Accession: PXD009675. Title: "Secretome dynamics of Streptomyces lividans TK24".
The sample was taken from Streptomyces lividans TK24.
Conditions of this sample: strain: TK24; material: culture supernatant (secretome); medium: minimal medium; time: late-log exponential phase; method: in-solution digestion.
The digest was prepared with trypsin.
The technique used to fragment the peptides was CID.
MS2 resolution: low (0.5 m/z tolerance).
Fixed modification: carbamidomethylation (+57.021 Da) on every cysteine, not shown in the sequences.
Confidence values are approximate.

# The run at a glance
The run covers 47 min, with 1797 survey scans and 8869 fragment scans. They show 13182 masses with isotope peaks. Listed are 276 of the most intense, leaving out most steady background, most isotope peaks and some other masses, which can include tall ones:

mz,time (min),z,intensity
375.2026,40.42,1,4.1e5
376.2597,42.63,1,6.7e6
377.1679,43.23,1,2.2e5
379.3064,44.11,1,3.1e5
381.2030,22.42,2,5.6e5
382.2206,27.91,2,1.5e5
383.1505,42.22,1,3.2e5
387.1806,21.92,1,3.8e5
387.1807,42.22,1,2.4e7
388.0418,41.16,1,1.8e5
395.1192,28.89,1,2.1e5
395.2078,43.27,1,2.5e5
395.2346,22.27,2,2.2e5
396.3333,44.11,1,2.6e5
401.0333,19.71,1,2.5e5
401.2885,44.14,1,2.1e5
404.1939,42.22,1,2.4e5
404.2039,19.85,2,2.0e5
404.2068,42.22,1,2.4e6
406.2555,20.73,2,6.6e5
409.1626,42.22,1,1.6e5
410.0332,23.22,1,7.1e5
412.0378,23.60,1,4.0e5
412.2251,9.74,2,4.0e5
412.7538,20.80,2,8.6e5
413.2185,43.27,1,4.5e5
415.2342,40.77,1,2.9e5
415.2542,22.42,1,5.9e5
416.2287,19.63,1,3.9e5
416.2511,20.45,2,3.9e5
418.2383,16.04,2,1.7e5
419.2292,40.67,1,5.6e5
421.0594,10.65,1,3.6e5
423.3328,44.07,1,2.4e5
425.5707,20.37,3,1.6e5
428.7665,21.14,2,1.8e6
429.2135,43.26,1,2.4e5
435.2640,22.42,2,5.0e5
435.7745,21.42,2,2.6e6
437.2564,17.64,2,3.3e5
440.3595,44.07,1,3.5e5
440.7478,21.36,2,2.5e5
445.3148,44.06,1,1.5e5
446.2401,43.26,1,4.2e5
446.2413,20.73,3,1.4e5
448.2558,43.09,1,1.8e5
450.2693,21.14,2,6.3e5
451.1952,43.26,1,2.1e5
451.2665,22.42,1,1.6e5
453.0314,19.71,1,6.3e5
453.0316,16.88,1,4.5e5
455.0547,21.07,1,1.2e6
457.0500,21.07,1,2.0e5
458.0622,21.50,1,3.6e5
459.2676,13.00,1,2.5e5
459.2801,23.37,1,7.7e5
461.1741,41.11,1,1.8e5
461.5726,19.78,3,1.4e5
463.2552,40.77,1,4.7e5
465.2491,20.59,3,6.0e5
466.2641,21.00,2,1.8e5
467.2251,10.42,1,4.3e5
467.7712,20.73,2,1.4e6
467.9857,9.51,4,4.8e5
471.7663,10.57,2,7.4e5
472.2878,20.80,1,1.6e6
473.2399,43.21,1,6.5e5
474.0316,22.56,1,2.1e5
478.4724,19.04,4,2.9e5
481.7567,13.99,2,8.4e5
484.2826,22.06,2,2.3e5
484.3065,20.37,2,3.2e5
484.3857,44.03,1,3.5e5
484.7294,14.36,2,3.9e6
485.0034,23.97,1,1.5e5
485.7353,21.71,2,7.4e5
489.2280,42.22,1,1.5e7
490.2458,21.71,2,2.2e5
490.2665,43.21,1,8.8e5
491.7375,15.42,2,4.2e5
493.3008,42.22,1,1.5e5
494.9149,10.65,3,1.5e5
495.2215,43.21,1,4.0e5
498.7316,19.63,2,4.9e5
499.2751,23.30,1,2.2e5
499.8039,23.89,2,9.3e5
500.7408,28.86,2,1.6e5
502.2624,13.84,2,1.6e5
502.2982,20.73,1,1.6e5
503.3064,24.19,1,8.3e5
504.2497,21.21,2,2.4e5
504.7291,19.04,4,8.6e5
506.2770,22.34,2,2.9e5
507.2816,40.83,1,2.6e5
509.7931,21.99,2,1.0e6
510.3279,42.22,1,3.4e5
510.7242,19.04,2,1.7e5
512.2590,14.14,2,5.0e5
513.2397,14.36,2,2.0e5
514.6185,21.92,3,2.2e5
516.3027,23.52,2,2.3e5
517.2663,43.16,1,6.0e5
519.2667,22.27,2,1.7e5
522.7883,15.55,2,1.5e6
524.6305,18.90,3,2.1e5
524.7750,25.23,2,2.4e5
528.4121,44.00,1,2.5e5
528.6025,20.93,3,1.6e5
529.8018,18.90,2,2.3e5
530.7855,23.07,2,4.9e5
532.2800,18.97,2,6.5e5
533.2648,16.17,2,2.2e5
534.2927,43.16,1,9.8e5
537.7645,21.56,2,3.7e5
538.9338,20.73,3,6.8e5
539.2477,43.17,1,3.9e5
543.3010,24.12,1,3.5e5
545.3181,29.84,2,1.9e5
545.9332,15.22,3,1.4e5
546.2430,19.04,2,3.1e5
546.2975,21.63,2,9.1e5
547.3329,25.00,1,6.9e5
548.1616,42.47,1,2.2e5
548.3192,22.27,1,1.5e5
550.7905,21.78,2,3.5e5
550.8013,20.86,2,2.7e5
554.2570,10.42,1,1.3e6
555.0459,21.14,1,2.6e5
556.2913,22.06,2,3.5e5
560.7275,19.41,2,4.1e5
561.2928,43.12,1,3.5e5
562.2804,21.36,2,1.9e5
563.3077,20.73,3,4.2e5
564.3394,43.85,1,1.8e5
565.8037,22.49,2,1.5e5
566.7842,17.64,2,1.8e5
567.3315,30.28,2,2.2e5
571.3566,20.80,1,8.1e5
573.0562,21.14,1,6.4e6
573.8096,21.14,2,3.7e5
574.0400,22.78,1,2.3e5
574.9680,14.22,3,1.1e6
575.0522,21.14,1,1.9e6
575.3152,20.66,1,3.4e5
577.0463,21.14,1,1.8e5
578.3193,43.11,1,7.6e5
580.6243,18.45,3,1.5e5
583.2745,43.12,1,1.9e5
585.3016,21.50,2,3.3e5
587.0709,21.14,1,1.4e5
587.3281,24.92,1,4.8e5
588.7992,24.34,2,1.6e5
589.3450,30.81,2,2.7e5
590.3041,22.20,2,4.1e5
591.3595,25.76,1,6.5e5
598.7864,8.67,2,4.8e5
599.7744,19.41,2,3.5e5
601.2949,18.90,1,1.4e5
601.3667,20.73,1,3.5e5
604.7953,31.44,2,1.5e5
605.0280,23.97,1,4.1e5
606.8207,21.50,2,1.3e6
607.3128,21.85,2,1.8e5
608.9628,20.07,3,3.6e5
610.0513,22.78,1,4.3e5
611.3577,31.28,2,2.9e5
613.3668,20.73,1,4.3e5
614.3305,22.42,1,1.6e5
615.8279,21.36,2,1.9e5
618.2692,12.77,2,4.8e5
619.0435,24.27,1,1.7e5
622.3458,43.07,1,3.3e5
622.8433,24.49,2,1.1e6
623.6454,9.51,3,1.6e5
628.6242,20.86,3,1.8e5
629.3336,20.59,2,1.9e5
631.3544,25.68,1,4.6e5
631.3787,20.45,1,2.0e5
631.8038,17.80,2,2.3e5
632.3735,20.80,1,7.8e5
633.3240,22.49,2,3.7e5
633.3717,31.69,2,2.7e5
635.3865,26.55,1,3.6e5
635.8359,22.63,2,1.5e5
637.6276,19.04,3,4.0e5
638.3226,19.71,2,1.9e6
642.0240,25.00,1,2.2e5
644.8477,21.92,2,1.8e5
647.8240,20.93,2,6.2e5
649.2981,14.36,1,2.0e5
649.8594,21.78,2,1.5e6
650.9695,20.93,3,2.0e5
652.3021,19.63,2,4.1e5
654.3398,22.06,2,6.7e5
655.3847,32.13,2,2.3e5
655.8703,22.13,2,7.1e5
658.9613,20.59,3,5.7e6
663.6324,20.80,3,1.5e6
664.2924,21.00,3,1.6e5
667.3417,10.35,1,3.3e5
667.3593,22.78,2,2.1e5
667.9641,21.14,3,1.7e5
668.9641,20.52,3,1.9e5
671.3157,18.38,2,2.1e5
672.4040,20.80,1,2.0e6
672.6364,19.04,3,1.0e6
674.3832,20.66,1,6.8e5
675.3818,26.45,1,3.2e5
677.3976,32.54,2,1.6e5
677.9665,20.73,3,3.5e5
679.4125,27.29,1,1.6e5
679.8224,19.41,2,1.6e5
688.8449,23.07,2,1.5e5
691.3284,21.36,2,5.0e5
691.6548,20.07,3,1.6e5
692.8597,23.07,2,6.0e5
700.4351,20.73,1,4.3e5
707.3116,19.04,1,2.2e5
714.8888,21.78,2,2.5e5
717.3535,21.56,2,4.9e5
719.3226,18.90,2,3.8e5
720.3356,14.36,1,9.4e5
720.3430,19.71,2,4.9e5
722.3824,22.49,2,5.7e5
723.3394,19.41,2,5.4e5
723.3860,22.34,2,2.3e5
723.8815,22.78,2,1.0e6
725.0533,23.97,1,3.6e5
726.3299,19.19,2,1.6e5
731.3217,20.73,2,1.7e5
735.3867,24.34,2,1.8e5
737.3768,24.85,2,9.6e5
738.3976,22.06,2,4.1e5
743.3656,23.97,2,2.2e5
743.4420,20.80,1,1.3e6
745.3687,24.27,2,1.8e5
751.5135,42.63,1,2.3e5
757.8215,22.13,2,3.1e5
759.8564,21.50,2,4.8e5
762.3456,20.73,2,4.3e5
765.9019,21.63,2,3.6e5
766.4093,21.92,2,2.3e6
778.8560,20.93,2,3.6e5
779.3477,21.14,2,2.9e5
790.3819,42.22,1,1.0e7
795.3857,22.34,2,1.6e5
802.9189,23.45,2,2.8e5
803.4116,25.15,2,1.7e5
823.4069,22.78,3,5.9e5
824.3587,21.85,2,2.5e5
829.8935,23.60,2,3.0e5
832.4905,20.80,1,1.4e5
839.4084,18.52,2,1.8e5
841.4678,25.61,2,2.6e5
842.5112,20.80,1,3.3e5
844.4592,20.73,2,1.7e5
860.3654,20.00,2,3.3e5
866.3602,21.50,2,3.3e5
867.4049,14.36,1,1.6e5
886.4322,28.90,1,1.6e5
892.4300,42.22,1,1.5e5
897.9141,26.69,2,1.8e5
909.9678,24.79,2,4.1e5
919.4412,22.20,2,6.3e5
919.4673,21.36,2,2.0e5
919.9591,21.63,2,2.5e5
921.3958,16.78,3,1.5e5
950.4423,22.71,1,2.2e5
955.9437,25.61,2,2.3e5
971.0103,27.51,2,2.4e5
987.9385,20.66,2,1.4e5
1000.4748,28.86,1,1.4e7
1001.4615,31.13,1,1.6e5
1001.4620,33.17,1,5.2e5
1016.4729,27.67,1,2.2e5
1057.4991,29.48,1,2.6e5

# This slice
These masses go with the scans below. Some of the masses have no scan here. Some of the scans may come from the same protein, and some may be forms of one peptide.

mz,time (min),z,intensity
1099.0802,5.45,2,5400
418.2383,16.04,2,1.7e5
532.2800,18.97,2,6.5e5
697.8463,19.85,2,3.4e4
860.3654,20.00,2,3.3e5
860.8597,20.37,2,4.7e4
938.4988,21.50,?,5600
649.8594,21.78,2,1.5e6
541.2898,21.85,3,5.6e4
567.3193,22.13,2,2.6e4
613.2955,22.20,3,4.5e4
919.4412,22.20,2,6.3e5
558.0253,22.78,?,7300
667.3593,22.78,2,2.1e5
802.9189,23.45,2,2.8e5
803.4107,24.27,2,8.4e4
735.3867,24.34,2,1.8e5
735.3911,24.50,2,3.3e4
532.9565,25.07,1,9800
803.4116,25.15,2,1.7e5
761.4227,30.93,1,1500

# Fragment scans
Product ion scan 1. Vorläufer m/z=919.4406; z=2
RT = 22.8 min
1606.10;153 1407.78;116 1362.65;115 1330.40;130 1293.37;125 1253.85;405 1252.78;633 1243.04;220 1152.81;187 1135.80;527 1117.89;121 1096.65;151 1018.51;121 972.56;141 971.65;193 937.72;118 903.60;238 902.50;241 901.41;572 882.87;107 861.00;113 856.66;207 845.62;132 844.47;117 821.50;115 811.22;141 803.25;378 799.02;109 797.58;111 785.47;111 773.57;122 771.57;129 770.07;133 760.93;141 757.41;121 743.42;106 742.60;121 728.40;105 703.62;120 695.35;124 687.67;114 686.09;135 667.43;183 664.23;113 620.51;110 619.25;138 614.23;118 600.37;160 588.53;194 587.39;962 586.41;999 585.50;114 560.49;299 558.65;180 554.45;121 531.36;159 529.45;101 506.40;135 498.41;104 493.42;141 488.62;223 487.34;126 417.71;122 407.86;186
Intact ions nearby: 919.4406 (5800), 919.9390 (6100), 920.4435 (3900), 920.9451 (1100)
Explained peaks: 586.41 [y5], 742.60 [y7], 971.65 [y10], 1096.65 [b11], 1252.78 [b13], 667.43 [y6-H2O], 972.56 [y10 isotope], 1253.85 [b13 isotope]
Proposed peptide: AYPEDGAYAGTGVPVQSR
P(correct): 0.60
Alternative assignments: something unlisted (prob. 0.40)

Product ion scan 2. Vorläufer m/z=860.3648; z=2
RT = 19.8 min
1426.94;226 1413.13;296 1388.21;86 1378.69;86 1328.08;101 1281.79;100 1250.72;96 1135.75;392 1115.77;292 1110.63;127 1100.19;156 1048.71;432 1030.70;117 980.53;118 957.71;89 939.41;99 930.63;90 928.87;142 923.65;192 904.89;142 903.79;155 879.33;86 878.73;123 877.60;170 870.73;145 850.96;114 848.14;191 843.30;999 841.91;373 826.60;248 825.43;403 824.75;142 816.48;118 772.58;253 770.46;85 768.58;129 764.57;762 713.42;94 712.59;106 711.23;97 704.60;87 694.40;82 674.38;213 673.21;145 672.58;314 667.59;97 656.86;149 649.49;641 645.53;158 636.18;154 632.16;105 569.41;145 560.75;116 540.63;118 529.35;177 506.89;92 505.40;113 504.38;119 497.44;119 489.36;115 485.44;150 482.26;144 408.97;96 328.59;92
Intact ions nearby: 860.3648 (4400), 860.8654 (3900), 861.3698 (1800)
Explained peaks: 505.40 [y5], 649.49 [y7], 764.57 [y8], 877.60 [y9], 1048.71 [y11], 1135.75 [y12], 672.58 [b6], 1030.70 [y11-H2O], 825.43 [b8-H2O], 1110.63 [b11-H2O], 826.60 [b8-H2O isotope], 878.73 [y9 isotope]
Proposed peptide: GSYYNSGNIDGSGEGSR
P(correct): 0.90
Alternative assignments: none in contention

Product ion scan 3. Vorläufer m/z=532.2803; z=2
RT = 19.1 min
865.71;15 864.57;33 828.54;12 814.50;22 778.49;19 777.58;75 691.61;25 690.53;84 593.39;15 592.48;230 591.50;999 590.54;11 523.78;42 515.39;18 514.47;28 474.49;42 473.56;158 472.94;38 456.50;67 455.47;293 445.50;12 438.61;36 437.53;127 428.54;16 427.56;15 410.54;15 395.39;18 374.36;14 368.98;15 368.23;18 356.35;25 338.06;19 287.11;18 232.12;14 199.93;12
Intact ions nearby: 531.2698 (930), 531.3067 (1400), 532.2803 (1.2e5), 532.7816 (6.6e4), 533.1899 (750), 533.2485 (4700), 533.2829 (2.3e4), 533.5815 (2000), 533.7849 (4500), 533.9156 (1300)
Explained peaks: 591.50 [y5], 690.53 [y6], 777.58 [y7], 864.57 [y8], 473.56 [b6], 356.35 [b5-H2O], 455.47 [b6-H2O], 814.50 [b9-H2O], 456.50 [b6-H2O isotope], 474.49 [b6 isotope], 592.48 [y5 isotope], 691.61 [y6 isotope], 778.49 [y7 isotope], 865.71 [y8 isotope]
Proposed peptide: AGASSVPVYGR
P(correct): 0.99
Alternative assignments: none in contention

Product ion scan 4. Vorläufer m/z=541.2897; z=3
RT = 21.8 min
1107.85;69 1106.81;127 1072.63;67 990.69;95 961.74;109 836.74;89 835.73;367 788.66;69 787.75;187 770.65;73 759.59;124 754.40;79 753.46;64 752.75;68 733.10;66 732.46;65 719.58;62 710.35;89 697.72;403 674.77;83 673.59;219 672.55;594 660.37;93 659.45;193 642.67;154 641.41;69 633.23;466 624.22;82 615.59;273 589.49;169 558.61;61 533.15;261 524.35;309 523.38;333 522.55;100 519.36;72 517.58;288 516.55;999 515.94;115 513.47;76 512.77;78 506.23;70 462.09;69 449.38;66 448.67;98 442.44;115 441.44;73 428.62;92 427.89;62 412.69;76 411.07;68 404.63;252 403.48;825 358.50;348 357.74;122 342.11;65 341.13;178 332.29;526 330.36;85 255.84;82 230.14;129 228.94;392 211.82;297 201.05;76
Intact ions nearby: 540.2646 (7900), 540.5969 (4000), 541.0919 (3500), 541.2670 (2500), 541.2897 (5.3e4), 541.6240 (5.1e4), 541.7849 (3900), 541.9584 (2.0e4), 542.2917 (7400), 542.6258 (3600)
Explained peaks: 332.29 [y3], 403.48 [y4], 516.55 [y5], 615.59 [y6], 672.55 [y7], 835.73 [y8], 533.15 [y10++], 589.49 [y11++], 633.23 [y12++], 697.72 [y13++], 358.50 [b3], 558.61 [b5], 659.45 [b6], 787.75 [b7], 1106.81 [b10], 624.22 [y12-H2O++], 641.41 [b6-H2O], 770.65 [b7-NH3], 330.36 [a3 or b6++], 404.63 [y4 isotope], 517.58 [y5 isotope], 660.37 [b6 isotope], 673.59 [y7 isotope], 788.66 [b7 isotope], 836.74 [y8 isotope], 1107.85 [b10 isotope]
Proposed peptide: NNESLTKYGVLAGQK
P(correct): 0.99
Alternative assignments: none in contention

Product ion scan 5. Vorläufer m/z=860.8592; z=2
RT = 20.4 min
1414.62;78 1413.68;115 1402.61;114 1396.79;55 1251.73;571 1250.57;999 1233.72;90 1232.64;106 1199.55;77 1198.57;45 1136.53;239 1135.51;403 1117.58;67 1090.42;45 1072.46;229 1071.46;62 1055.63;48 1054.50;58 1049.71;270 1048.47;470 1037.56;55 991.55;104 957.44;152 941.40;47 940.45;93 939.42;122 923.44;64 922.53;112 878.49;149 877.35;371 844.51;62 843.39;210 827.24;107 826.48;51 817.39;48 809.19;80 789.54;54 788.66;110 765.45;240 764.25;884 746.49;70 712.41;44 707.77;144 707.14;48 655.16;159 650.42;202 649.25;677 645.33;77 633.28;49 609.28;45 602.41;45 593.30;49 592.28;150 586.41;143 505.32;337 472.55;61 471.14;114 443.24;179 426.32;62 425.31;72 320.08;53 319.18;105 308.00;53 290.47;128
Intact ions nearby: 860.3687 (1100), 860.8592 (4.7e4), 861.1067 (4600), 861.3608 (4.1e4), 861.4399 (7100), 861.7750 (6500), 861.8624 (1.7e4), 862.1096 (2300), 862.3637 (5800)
Compared with scan 2, this peptide measures about 0.99 Da heavier. Shared peaks include scan 2's y5, y7, y8, y9, y11 and y12.
Explained peaks: 319.18 [y3], 505.32 [y5], 592.28 [y6], 649.25 [y7], 764.25 [y8], 877.35 [y9], 991.55 [y10], 1048.47 [y11], 1135.51 [y12], 1250.57 [y13], 1413.68 [y14], 471.14 [b4], 586.41 [b5], 957.44 [b9], 1072.46 [b10], 1402.61 [b14], 1117.58 [y12-H2O], 1232.64 [y13-H2O], 655.16 [b6-H2O], 712.41 [b7-H2O], 826.48 [b8-H2O], 827.24 [b8-NH3], 939.42 [b9-H2O], 1054.50 [b10-H2O], 1198.57 [b12-H2O], 1199.55 [b12-NH3], 443.24 [a4], 645.33 [a6], 593.30 [y6 isotope], 650.42 [y7 isotope], 765.45 [y8 isotope], 878.49 [y9 isotope], 1055.63 [b10-H2O isotope], 1136.53 [y12 isotope], 1233.72 [y13-H2O isotope], 1251.73 [y13 isotope], 1414.62 [y14 isotope]
Proposed peptide: GSYYN(+0.98)SGNIDGSGEGSR
P(correct): 0.99
Alternative assignments: none in contention

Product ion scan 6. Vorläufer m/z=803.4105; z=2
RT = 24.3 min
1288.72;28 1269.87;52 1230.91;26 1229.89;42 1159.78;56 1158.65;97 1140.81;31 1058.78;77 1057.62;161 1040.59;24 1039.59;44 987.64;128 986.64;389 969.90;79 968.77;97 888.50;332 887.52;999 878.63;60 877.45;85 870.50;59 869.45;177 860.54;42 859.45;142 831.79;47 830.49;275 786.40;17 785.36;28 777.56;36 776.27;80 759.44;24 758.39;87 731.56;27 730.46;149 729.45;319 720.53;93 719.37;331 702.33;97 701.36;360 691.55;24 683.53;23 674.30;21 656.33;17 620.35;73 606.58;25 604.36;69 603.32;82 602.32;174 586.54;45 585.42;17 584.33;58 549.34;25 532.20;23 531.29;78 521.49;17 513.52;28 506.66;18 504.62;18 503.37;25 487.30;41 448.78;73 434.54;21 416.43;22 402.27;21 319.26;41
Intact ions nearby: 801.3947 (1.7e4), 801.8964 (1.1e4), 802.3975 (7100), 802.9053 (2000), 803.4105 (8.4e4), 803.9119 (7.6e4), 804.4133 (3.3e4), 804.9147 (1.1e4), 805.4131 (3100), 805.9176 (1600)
Explained peaks: 319.26 [y3], 729.45 [y7], 830.49 [y8], 887.52 [y9], 986.64 [y10], 1057.62 [y11], 1158.65 [y12], 549.34 [b6], 620.35 [b7], 719.37 [b8], 776.27 [b9], 877.45 [b10], 869.45 [y9-H2O], 1039.59 [y11-H2O], 531.29 [b6-H2O], 602.32 [b7-H2O], 701.36 [b8-H2O], 758.39 [b9-H2O], 859.45 [b10-H2O], 720.53 [b8 isotope], 730.46 [y7 isotope], 878.63 [b10 isotope], 888.50 [y9 isotope], 987.64 [y10 isotope], 1058.78 [y11 isotope], 1159.78 [y12 isotope]
Proposed peptide: N(+0.98)GGFATAVGTPDVVTAK
P(correct): 0.95
Alternative assignments: none in contention

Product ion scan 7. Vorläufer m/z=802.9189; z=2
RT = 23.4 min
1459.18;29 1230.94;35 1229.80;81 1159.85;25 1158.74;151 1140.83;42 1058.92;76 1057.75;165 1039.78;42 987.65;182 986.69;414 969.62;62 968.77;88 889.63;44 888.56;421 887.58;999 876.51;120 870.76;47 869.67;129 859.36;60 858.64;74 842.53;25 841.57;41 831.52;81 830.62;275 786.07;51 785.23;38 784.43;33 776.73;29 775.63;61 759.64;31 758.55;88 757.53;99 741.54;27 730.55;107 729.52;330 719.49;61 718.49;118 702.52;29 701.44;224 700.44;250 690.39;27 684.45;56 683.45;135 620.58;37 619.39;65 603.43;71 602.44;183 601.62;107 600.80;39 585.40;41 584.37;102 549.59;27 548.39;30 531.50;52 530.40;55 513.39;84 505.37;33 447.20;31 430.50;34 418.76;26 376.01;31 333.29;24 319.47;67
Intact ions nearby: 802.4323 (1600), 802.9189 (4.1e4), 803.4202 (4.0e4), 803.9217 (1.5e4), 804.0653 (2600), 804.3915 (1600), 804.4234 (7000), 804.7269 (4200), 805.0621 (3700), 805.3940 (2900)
Against scan 6, this peptide measures about 0.98 Da lighter. The peaks in common include scan 6's y7, y8, y9, y10, y11 and y12.
Explained peaks: 729.52 [y7], 830.62 [y8], 887.58 [y9], 986.69 [y10], 1057.75 [y11], 1158.74 [y12], 1229.80 [y13], 447.20 [b5], 548.39 [b6], 619.39 [b7], 718.49 [b8], 775.63 [b9], 876.51 [b10], 869.67 [y9-H2O], 1039.78 [y11-H2O], 1140.83 [y12-H2O], 530.40 [b6-H2O], 602.44 [b7-NH3], 700.44 [b8-H2O], 757.53 [b9-H2O], 858.64 [b10-H2O], 603.43 [b7-NH3 isotope], 719.49 [b8 isotope], 730.55 [y7 isotope], 776.73 [b9 isotope], 831.52 [y8 isotope], 870.76 [y9-H2O isotope], 888.56 [y9 isotope], 987.65 [y10 isotope], 1058.92 [y11 isotope], 1159.85 [y12 isotope], 1230.94 [y13 isotope]
Proposed peptide: NGGFATAVGTPDVVTAK
P(correct): 0.99
Alternative assignments: none in contention

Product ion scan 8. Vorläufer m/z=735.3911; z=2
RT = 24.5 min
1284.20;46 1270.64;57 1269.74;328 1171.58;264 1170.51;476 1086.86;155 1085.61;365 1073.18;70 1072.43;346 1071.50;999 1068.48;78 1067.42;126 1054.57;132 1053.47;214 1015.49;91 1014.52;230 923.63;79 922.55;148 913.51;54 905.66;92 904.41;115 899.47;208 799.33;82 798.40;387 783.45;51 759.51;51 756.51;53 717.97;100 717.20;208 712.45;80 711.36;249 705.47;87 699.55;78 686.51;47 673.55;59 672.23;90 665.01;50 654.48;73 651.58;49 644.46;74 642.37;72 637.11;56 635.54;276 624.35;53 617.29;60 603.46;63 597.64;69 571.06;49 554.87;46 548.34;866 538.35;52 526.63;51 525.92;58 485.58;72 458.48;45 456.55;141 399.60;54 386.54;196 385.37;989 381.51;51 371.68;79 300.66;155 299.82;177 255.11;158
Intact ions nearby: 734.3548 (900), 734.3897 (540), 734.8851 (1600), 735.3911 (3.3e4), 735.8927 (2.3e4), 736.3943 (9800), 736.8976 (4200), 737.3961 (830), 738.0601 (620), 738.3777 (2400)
Explained peaks: 385.37 [y3], 548.34 [y4], 711.36 [y5], 798.40 [y6], 899.47 [y7], 1014.52 [y8], 1071.50 [y9], 1170.51 [y10], 1269.74 [y11], 635.54 [y11++], 456.55 [b5], 672.23 [b7], 759.51 [b8], 922.55 [b9], 1085.61 [b10], 1053.47 [y9-H2O], 654.48 [b7-H2O], 904.41 [b9-H2O], 1067.42 [b10-H2O], 644.46 [a7], 386.54 [y3 isotope], 712.45 [y5 isotope], 799.33 [y6 isotope], 923.63 [b9 isotope], 1015.49 [y8 isotope], 1054.57 [y9-H2O isotope], 1068.48 [b10-H2O isotope], 1072.43 [y9 isotope], 1171.58 [y10 isotope], 1270.64 [y11 isotope]
Proposed peptide: TVVVGDTSYYPIR
P(correct): 0.90
Alternative assignments: none in contention

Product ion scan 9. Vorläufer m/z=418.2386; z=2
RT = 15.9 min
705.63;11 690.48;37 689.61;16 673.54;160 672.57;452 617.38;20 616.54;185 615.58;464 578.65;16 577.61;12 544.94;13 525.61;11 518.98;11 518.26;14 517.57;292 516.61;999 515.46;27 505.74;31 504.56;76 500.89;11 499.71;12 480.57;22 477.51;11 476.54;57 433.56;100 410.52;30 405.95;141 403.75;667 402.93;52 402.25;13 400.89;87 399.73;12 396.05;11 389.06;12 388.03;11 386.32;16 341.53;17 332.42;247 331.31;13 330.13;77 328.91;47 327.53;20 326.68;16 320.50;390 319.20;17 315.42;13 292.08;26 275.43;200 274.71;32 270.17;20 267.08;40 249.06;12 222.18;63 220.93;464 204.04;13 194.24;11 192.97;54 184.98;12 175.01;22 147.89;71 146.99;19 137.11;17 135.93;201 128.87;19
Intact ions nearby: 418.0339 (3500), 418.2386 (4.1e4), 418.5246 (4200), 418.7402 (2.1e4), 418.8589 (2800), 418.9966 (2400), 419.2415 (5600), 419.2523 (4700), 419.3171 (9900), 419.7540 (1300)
Against scan 4, the neutral mass is about 786.38 Da lighter. Recurring here: scan 4's y3, y5, y6 and y7. Shifted by that mass: that scan's b10 to 320.50 (b3 here).
Explained peaks: 275.43 [y2], 332.42 [y3], 516.61 [y5], 615.58 [y6], 672.57 [y7], 320.50 [b3], 433.56 [b4], 504.56 [b5], 476.54 [a5], 505.74 [b5 isotope], 517.57 [y5 isotope], 616.54 [y6 isotope], 673.54 [y7 isotope]
Proposed peptide: YGVLAGQK
P(correct): 0.99
Alternative assignments: none in contention

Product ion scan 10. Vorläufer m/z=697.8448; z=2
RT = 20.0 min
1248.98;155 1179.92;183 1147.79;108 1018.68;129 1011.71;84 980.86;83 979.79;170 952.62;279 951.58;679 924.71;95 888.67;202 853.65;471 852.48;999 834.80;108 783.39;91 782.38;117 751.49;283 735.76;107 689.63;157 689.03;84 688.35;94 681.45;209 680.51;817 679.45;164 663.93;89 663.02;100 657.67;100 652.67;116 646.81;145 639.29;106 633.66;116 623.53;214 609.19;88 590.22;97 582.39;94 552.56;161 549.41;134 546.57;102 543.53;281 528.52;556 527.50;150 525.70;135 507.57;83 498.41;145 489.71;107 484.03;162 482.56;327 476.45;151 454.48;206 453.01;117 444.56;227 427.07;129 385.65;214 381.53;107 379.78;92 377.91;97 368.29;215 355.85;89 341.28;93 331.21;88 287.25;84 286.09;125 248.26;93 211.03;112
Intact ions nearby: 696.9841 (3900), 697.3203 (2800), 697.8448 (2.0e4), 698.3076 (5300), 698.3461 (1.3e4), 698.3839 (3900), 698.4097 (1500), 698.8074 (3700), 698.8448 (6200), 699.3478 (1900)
Explained peaks: 248.26 [y2], 476.45 [y4], 623.53 [y5], 751.49 [y6], 852.48 [y7], 427.07 [y7++], 951.58 [y8], 331.21 [b4], 444.56 [b5], 543.53 [b6], 1018.68 [b10], 1147.79 [b11], 689.03 [precursor-H2O++], 853.65 [y7 isotope], 952.62 [y8 isotope]
Proposed peptide: ASDGLVTQM(+15.99)VETK
P(correct): 0.99
Alternative assignments: none in contention

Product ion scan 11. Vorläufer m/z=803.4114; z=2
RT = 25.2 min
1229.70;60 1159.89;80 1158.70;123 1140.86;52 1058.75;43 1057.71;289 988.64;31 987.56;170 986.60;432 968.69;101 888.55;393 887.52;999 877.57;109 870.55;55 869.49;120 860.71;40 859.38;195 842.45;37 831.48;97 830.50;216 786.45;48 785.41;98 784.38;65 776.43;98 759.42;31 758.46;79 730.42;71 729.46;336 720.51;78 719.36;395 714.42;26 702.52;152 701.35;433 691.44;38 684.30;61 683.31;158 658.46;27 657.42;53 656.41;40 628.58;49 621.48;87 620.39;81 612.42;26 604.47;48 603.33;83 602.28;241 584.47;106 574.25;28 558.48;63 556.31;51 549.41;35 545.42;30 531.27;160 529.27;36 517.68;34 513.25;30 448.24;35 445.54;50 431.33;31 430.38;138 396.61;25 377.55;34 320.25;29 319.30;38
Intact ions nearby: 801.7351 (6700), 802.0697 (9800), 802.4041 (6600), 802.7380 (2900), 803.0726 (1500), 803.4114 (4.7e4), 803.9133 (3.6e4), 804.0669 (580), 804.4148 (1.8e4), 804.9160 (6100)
Same precursor as scan 6. Recurring here: scan 6's b10, y3, y7, y8, y9, y10, y11 and y12.
Explained peaks: 319.30 [y3], 729.46 [y7], 830.50 [y8], 887.52 [y9], 986.60 [y10], 1057.71 [y11], 1158.70 [y12], 1229.70 [y13], 448.24 [b5], 549.41 [b6], 620.39 [b7], 719.36 [b8], 776.43 [b9], 877.57 [b10], 869.49 [y9-H2O], 531.27 [b6-H2O], 602.28 [b7-H2O], 701.35 [b8-H2O], 758.46 [b9-H2O], 859.38 [b10-H2O], 691.44 [a8], 702.52 [b8-H2O isotope], 720.51 [b8 isotope], 730.42 [y7 isotope], 831.48 [y8 isotope], 888.55 [y9 isotope], 987.56 [y10 isotope], 1058.75 [y11 isotope], 1159.89 [y12 isotope]
Proposed peptide: N(+0.98)GGFATAVGTPDVVTAK
P(correct): 0.95
Alternative assignments: none in contention

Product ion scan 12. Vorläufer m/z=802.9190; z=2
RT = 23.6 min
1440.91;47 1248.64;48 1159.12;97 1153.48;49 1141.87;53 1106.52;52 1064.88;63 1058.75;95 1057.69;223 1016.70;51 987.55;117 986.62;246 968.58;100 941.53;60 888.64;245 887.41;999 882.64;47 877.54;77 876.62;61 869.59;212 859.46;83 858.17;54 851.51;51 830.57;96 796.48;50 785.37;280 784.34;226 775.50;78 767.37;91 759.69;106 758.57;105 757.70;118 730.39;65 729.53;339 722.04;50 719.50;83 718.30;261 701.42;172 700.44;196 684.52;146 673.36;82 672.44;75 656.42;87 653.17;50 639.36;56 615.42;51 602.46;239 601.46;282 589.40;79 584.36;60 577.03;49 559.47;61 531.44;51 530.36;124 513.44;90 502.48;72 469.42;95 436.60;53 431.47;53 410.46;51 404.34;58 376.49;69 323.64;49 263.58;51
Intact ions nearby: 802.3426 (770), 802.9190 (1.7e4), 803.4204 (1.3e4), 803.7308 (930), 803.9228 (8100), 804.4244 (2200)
The same precursor as scan 7 and at about the same time. The peaks in common include scan 7's b8, b9, b10, y7, y8, y9, y10 and y11.
Explained peaks: 729.53 [y7], 830.57 [y8], 887.41 [y9], 986.62 [y10], 1057.69 [y11], 718.30 [b8], 775.50 [b9], 876.62 [b10], 869.59 [y9-H2O], 968.58 [y10-H2O], 530.36 [b6-H2O], 601.46 [b7-H2O], 700.44 [b8-H2O], 859.46 [b10-NH3], 1440.91 [b16-H2O], 730.39 [y7 isotope], 987.55 [y10 isotope], 1058.75 [y11 isotope]
Proposed peptide: NGGFATAVGTPDVVTAK
P(correct): 0.90
Alternative assignments: none in contention

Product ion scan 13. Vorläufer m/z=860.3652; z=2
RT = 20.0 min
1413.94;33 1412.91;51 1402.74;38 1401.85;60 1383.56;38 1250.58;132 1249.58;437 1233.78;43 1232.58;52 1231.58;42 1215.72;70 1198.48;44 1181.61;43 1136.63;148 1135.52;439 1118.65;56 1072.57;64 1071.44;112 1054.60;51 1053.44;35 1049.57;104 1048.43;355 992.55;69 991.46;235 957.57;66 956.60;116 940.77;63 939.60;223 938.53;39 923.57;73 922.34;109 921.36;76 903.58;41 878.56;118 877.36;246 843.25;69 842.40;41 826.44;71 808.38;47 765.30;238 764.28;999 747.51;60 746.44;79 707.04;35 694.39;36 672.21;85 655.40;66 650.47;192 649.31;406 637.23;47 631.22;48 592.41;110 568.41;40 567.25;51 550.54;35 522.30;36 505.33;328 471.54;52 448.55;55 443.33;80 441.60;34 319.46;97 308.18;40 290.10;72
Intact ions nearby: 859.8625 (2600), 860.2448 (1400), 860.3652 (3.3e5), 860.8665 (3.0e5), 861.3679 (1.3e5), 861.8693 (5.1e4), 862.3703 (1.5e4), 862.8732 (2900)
Same precursor as scan 2 and at about the same time. The peaks in common include that scan's b6, y5, y7, y8, y9, y11 and y12.
Explained peaks: 319.46 [y3], 505.33 [y5], 592.41 [y6], 649.31 [y7], 764.28 [y8], 877.36 [y9], 991.46 [y10], 1048.43 [y11], 1135.52 [y12], 1249.58 [y13], 707.04 [y14++], 308.18 [b3], 672.21 [b6], 843.25 [b8], 956.60 [b9], 1071.44 [b10], 631.22 [y7-H2O], 746.44 [y8-H2O], 1231.58 [y13-H2O], 1232.58 [y13-NH3], 290.10 [b3-H2O], 567.25 [b5-H2O], 655.40 [b6-NH3], 826.44 [b8-NH3], 938.53 [b9-H2O], 939.60 [b9-NH3], 1053.44 [b10-H2O], 1198.48 [b12-NH3], 1383.56 [b14-H2O], 443.33 [a4], 650.47 [y7 isotope], 765.30 [y8 isotope], 940.77 [b9-NH3 isotope], 957.57 [b9 isotope], 992.55 [y10 isotope], 1049.57 [y11 isotope], 1072.57 [b10 isotope], 1136.63 [y12 isotope], 1233.78 [y13-NH3 isotope], 1250.58 [y13 isotope]
Proposed peptide: GSYYNSGNIDGSGEGSR
P(correct): 0.99
Alternative assignments: none in contention

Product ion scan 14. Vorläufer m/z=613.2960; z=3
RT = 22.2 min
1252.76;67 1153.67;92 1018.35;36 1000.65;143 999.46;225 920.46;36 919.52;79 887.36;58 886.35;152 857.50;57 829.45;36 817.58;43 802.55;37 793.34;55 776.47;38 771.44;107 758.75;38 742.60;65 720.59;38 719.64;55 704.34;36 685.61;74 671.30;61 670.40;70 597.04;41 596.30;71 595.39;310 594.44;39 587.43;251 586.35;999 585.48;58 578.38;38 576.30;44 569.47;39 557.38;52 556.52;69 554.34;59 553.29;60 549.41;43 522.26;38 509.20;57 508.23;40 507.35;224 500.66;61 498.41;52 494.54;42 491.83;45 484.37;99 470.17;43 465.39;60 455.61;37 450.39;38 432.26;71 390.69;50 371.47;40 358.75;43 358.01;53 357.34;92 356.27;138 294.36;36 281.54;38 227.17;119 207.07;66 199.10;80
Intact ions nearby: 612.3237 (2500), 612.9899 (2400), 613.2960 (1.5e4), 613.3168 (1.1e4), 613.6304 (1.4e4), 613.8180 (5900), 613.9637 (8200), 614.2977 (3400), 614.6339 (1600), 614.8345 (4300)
Explained peaks: 586.35 [y5], 685.61 [y6], 742.60 [y7], 802.55 [y16++], 576.30 [b5], 498.41 [b10++], 1153.67 [b12], 1252.76 [b13], 569.47 [y5-NH3], 587.43 [y5 isotope]
Proposed peptide: AYPEDGAYAGTGVPVQSR
P(correct): 0.90
Alternative assignments: none in contention

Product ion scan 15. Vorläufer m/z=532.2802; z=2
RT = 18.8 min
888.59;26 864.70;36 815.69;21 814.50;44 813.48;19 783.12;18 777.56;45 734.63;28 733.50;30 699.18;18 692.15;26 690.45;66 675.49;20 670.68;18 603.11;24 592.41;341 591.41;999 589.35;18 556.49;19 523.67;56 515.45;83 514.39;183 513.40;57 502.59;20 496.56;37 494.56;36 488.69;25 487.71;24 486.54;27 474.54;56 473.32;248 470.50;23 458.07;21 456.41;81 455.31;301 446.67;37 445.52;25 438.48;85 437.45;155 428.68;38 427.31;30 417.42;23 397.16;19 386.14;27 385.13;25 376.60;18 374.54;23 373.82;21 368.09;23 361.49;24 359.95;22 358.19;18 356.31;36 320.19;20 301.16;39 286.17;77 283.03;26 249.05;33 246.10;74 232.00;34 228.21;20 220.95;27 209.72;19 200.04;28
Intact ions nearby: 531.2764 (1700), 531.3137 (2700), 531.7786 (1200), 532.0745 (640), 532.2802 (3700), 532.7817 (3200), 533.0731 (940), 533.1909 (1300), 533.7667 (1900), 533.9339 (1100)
Same precursor as scan 3 and at about the same time. Shared peaks include scan 3's b6, y5, y6 and y7.
Explained peaks: 591.41 [y5], 690.45 [y6], 777.56 [y7], 200.04 [b3], 473.32 [b6], 356.31 [b5-H2O], 455.31 [b6-H2O], 814.50 [b9-H2O], 456.41 [b6-H2O isotope], 592.41 [y5 isotope], 815.69 [b9-H2O isotope]
Proposed peptide: AGASSVPVYGR
P(correct): 0.99
Alternative assignments: none in contention

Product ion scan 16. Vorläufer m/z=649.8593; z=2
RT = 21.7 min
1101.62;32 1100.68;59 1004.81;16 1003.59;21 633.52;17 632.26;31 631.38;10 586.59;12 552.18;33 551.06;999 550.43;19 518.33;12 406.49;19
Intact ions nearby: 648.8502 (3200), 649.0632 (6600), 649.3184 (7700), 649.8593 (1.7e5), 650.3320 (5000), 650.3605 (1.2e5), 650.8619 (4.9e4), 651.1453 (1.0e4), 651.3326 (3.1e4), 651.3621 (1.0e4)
Explained peaks: 1003.59 [y9], 1100.68 [y10], 551.06 [y10++], 1101.62 [y10 isotope]
Proposed peptide: VVPPFTTANQPK
P(correct): 0.60
Alternative assignments: something unlisted (prob. 0.40)

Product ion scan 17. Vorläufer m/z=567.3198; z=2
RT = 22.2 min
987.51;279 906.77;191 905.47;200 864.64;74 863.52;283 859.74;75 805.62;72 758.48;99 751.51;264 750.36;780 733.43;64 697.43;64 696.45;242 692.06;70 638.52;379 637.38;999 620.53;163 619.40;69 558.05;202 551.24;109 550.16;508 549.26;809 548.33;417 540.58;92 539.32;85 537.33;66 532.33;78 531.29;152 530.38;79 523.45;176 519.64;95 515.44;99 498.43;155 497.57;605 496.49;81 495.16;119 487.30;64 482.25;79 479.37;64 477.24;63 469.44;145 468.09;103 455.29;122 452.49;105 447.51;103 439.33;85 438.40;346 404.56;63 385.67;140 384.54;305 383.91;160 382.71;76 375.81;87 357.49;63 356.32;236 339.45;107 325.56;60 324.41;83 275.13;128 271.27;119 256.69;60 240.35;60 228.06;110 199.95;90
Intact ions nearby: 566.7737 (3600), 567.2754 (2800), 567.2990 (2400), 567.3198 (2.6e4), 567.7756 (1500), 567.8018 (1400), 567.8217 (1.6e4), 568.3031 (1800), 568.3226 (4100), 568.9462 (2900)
Explained peaks: 275.13 [y2], 438.40 [y3], 637.38 [y5], 750.36 [y6], 375.81 [y6++], 863.52 [y7], 468.09 [y8++], 199.95 [b3], 271.27 [b4], 497.57 [b6], 696.45 [b8], 859.74 [b9], 987.51 [b10], 548.33 [y4-H2O], 549.26 [y4-NH3], 619.40 [y5-H2O], 733.43 [y6-NH3], 479.37 [b6-H2O], 439.33 [y3 isotope], 498.43 [b6 isotope], 638.52 [y5 isotope], 697.43 [b8 isotope], 751.51 [y6 isotope], 864.64 [y7 isotope]
Proposed peptide: AGAALLAQYQK
P(correct): 0.99
Alternative assignments: none in contention

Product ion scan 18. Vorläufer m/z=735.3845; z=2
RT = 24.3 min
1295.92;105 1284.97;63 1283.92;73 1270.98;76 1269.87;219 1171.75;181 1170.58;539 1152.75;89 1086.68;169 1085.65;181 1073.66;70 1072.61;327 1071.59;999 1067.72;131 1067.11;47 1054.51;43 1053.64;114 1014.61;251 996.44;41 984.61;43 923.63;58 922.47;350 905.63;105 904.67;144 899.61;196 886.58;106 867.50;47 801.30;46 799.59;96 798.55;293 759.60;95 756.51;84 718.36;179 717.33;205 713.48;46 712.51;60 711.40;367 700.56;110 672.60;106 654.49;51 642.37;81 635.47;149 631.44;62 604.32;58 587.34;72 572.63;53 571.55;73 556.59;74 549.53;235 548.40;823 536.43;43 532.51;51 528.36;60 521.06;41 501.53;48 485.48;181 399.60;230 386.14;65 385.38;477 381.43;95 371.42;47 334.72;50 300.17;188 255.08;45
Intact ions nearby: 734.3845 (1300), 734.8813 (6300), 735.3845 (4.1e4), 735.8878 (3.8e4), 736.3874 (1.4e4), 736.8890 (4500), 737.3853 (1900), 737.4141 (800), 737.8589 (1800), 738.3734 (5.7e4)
The same precursor as scan 8 and at about the same time. Recurring here: scan 8's y5, y6, y7, y8, y9, y10, y11 and y11++.
Explained peaks: 385.38 [y3], 548.40 [y4], 711.40 [y5], 798.55 [y6], 899.61 [y7], 1014.61 [y8], 1071.59 [y9], 536.43 [y9++], 1170.58 [y10], 1269.87 [y11], 635.47 [y11++], 300.17 [b3], 571.55 [b6], 672.60 [b7], 759.60 [b8], 922.47 [b9], 1085.65 [b10], 1053.64 [y9-H2O], 1152.75 [y10-H2O], 381.43 [b4-H2O], 654.49 [b7-H2O], 371.42 [a4], 549.53 [y4 isotope], 712.51 [y5 isotope], 799.59 [y6 isotope], 923.63 [b9 isotope], 1072.61 [y9 isotope], 1171.75 [y10 isotope], 1270.98 [y11 isotope]
Proposed peptide: TVVVGDTSYYPIR
P(correct): 0.99
Alternative assignments: none in contention

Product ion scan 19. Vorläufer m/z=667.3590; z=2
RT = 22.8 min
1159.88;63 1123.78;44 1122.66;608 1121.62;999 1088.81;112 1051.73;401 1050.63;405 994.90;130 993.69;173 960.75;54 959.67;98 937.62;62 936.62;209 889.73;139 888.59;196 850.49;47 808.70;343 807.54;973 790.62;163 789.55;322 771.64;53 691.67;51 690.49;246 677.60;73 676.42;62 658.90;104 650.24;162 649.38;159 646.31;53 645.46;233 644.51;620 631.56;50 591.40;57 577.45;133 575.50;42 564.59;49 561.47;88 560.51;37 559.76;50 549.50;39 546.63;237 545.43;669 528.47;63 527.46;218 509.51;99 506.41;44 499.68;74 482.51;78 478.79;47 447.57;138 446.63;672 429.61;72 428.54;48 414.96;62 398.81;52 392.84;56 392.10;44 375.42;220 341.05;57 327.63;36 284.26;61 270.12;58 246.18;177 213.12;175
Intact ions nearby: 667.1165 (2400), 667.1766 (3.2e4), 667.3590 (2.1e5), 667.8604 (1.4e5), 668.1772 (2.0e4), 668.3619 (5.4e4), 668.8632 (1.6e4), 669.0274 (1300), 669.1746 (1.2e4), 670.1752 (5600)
Explained peaks: 246.18 [y2], 375.42 [y3], 545.43 [y5], 644.51 [y6], 807.54 [y7], 936.62 [y8], 993.69 [y9], 1050.63 [y10], 1121.62 [y11], 561.47 [y11++], 284.26 [b3], 527.46 [b6], 690.49 [b7], 789.55 [b8], 888.59 [b9], 959.67 [b10], 1088.81 [b11], 1159.88 [b12], 771.64 [b8-H2O], 645.46 [y6 isotope], 691.67 [b7 isotope], 790.62 [b8 isotope], 808.70 [y7 isotope], 889.73 [b9 isotope], 937.62 [y8 isotope], 960.75 [b10 isotope], 1122.66 [y11 isotope]
Proposed peptide: VLAGGEYVVAEAR
P(correct): 0.99
Alternative assignments: none in contention

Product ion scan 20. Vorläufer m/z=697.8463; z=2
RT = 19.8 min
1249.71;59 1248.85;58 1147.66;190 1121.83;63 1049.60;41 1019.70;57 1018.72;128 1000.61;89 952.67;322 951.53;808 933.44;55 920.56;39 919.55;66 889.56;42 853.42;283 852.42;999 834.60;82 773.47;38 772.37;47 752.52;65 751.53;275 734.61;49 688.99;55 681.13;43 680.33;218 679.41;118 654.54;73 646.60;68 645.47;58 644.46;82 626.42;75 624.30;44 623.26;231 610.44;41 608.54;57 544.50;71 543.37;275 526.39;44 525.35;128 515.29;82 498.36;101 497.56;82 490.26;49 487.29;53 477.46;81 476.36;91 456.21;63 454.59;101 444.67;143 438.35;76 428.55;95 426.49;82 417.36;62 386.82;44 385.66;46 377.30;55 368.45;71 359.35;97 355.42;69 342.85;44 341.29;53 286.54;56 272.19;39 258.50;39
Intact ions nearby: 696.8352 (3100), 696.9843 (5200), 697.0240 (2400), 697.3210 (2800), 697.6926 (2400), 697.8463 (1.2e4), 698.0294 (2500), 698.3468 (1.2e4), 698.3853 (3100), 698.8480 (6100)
Same precursor as scan 10 and at about the same time. Recurring here: scan 10's b6, b10, b11, y4, y5, y6, y7 and y8.
Explained peaks: 377.30 [y3], 476.36 [y4], 623.26 [y5], 751.53 [y6], 852.42 [y7], 951.53 [y8], 1121.83 [y10], 543.37 [b6], 644.46 [b7], 772.37 [b8], 919.55 [b9], 1018.72 [b10], 1147.66 [b11], 1248.85 [b12], 359.35 [y3-H2O], 834.60 [y7-H2O], 933.44 [y8-H2O], 426.49 [b5-H2O], 525.35 [b6-H2O], 626.42 [b7-H2O], 1000.61 [b10-H2O], 515.29 [a6], 688.99 [precursor-H2O++], 526.39 [b6-H2O isotope], 544.50 [b6 isotope], 624.30 [y5 isotope], 752.52 [y6 isotope], 853.42 [y7 isotope], 920.56 [b9 isotope], 952.67 [y8 isotope], 1019.70 [b10 isotope]
Proposed peptide: ASDGLVTQM(+15.99)VETK
P(correct): 0.99
Alternative assignments: none in contention

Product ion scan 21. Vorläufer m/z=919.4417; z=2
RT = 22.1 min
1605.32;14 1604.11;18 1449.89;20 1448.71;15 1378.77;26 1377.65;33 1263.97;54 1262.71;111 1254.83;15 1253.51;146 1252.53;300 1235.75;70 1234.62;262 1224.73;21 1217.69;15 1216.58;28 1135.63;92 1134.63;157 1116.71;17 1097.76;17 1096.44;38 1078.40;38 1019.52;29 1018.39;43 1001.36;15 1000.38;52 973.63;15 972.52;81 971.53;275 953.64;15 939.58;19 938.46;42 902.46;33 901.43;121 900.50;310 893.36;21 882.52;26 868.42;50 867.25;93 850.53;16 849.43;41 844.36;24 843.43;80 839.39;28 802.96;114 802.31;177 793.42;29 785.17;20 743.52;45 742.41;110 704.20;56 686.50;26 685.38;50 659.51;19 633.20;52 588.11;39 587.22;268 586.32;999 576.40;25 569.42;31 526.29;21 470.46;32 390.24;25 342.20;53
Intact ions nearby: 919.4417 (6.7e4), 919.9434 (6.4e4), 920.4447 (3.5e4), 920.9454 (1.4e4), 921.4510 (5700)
Same neutral mass as scan 14, at another charge and at about the same time. Shared peaks include that scan's b5, b13, y5, y6, y7 and y16++.
Explained peaks: 390.24 [y3], 586.32 [y5], 685.38 [y6], 742.41 [y7], 843.43 [y8], 900.50 [y9], 971.53 [y10], 1134.63 [y11], 1262.71 [y13], 1377.65 [y14], 802.31 [y16++], 576.40 [b5], 633.20 [b6], 704.20 [b7], 867.25 [b8], 938.46 [b9], 1096.44 [b11], 1252.53 [b13], 1448.71 [b15], 569.42 [y5-NH3], 882.52 [y9-H2O], 793.42 [y16-H2O++], 849.43 [b8-H2O], 1078.40 [b11-H2O], 1234.62 [b13-H2O], 839.39 [a8], 587.22 [y5 isotope], 686.50 [y6 isotope], 743.52 [y7 isotope], 844.36 [y8 isotope], 850.53 [b8-H2O isotope], 868.42 [b8 isotope], 901.43 [y9 isotope], 939.58 [b9 isotope], 972.52 [y10 isotope], 1135.63 [y11 isotope], 1235.75 [b13-H2O isotope], 1253.51 [b13 isotope], 1378.77 [y14 isotope]
Proposed peptide: AYPEDGAYAGTGVPVQSR
P(correct): 0.99
Alternative assignments: none in contention

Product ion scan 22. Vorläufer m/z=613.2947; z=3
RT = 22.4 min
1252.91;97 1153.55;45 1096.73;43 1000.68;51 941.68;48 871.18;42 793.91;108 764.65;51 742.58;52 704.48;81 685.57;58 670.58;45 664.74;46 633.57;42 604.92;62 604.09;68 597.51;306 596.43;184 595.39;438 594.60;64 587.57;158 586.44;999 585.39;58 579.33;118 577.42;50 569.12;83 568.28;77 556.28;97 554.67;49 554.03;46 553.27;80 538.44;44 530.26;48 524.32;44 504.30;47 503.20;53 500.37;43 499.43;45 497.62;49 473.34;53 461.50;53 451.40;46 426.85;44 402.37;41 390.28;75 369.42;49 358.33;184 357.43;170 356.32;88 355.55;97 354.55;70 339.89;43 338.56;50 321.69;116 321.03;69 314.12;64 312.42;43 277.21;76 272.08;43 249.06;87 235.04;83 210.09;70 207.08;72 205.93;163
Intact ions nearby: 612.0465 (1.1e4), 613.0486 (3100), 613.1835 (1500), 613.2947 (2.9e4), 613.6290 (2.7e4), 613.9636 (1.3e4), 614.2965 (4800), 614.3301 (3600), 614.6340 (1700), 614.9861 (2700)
Same precursor as scan 14 and at about the same time. Recurring here: scan 14's b12, y5, y6 and y7.
Explained peaks: 390.28 [y3], 586.44 [y5], 685.57 [y6], 742.58 [y7], 235.04 [b2], 704.48 [b7], 1096.73 [b11], 1153.55 [b12], 577.42 [b12++], 587.57 [y5 isotope]
Proposed peptide: AYPEDGAYAGTGVPVQSR
P(correct): 0.90
Alternative assignments: none in contention

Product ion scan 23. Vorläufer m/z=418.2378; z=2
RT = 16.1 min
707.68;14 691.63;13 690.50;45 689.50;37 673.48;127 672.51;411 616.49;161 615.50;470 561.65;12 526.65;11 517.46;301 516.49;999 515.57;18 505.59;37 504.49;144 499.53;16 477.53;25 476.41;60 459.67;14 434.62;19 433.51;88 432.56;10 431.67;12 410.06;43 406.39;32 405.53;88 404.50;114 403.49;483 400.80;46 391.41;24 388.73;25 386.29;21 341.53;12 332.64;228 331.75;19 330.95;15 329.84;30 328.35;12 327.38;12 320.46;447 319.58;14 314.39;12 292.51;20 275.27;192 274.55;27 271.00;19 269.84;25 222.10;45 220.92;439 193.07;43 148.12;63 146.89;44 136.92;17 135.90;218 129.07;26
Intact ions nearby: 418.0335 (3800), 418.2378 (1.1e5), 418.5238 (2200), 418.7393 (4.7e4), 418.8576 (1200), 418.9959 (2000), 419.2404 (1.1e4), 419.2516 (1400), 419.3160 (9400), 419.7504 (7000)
The same precursor as scan 9 and at about the same time. Recurring here: scan 9's b3, b4, b5, y2, y5, y6 and y7.
Explained peaks: 275.27 [y2], 403.49 [y4], 516.49 [y5], 615.50 [y6], 672.51 [y7], 320.46 [b3], 433.51 [b4], 504.49 [b5], 689.50 [b7], 386.29 [y4-NH3], 476.41 [a5], 404.50 [y4 isotope], 434.62 [b4 isotope], 505.59 [b5 isotope], 517.46 [y5 isotope], 616.49 [y6 isotope], 673.48 [y7 isotope]
Proposed peptide: YGVLAGQK
P(correct): 0.99
Alternative assignments: none in contention

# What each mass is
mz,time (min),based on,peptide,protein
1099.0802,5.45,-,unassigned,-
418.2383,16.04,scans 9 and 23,YGVLAGQK,N-acetylmuramoyl-L-alanine amidase (A0ABM5R7J6)
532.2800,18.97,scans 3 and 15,AGASSVPVYGR,N-acetylmuramoyl-L-alanine amidase (A0ABM5R7J6)
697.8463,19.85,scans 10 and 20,ASDGLVTQM(+15.99)VETK,N-acetylmuramoyl-L-alanine amidase (A0ABM5R7J6)
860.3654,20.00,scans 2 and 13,GSYYNSGNIDGSGEGSR,N-acetylmuramoyl-L-alanine amidase (A0ABM5R7J6)
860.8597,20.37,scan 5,GSYYN(+0.98)SGNIDGSGEGSR,N-acetylmuramoyl-L-alanine amidase (A0ABM5R7J6)
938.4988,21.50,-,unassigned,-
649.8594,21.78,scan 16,VVPPFTTANQPK (uncertain),"N-acetylmuramoyl-L-alanine amidase (A0ABM5R7J6), if the peptide is right"
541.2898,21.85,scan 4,NNESLTKYGVLAGQK,N-acetylmuramoyl-L-alanine amidase (A0ABM5R7J6)
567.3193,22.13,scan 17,AGAALLAQYQK,N-acetylmuramoyl-L-alanine amidase (A0ABM5R7J6)
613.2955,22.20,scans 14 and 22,AYPEDGAYAGTGVPVQSR,N-acetylmuramoyl-L-alanine amidase (A0ABM5R7J6)
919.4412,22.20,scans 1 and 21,AYPEDGAYAGTGVPVQSR,N-acetylmuramoyl-L-alanine amidase (A0ABM5R7J6)
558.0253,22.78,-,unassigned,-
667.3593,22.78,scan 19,VLAGGEYVVAEAR,N-acetylmuramoyl-L-alanine amidase (A0ABM5R7J6)
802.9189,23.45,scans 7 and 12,NGGFATAVGTPDVVTAK,N-acetylmuramoyl-L-alanine amidase (A0ABM5R7J6)
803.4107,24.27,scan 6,N(+0.98)GGFATAVGTPDVVTAK,N-acetylmuramoyl-L-alanine amidase (A0ABM5R7J6)
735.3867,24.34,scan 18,TVVVGDTSYYPIR,N-acetylmuramoyl-L-alanine amidase (A0ABM5R7J6)
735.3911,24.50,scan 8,TVVVGDTSYYPIR,N-acetylmuramoyl-L-alanine amidase (A0ABM5R7J6)
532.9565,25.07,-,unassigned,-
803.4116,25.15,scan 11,N(+0.98)GGFATAVGTPDVVTAK,N-acetylmuramoyl-L-alanine amidase (A0ABM5R7J6)
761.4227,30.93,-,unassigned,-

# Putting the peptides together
- Scans 2, 3, 4, 5, 6, 7, 8, 9, 10, 11, 12, 13, 14, 15, 17, 18, 19, 20, 21, 22 and 23: 10 peptides of N-acetylmuramoyl-L-alanine amidase (SLIV_27125, A0ABM5R7J6). These scans cover residues 186-196, 350-362, 536-548, 567-627 and 637-666 of its 943 residues. Scans 1 and 16 may belong here too.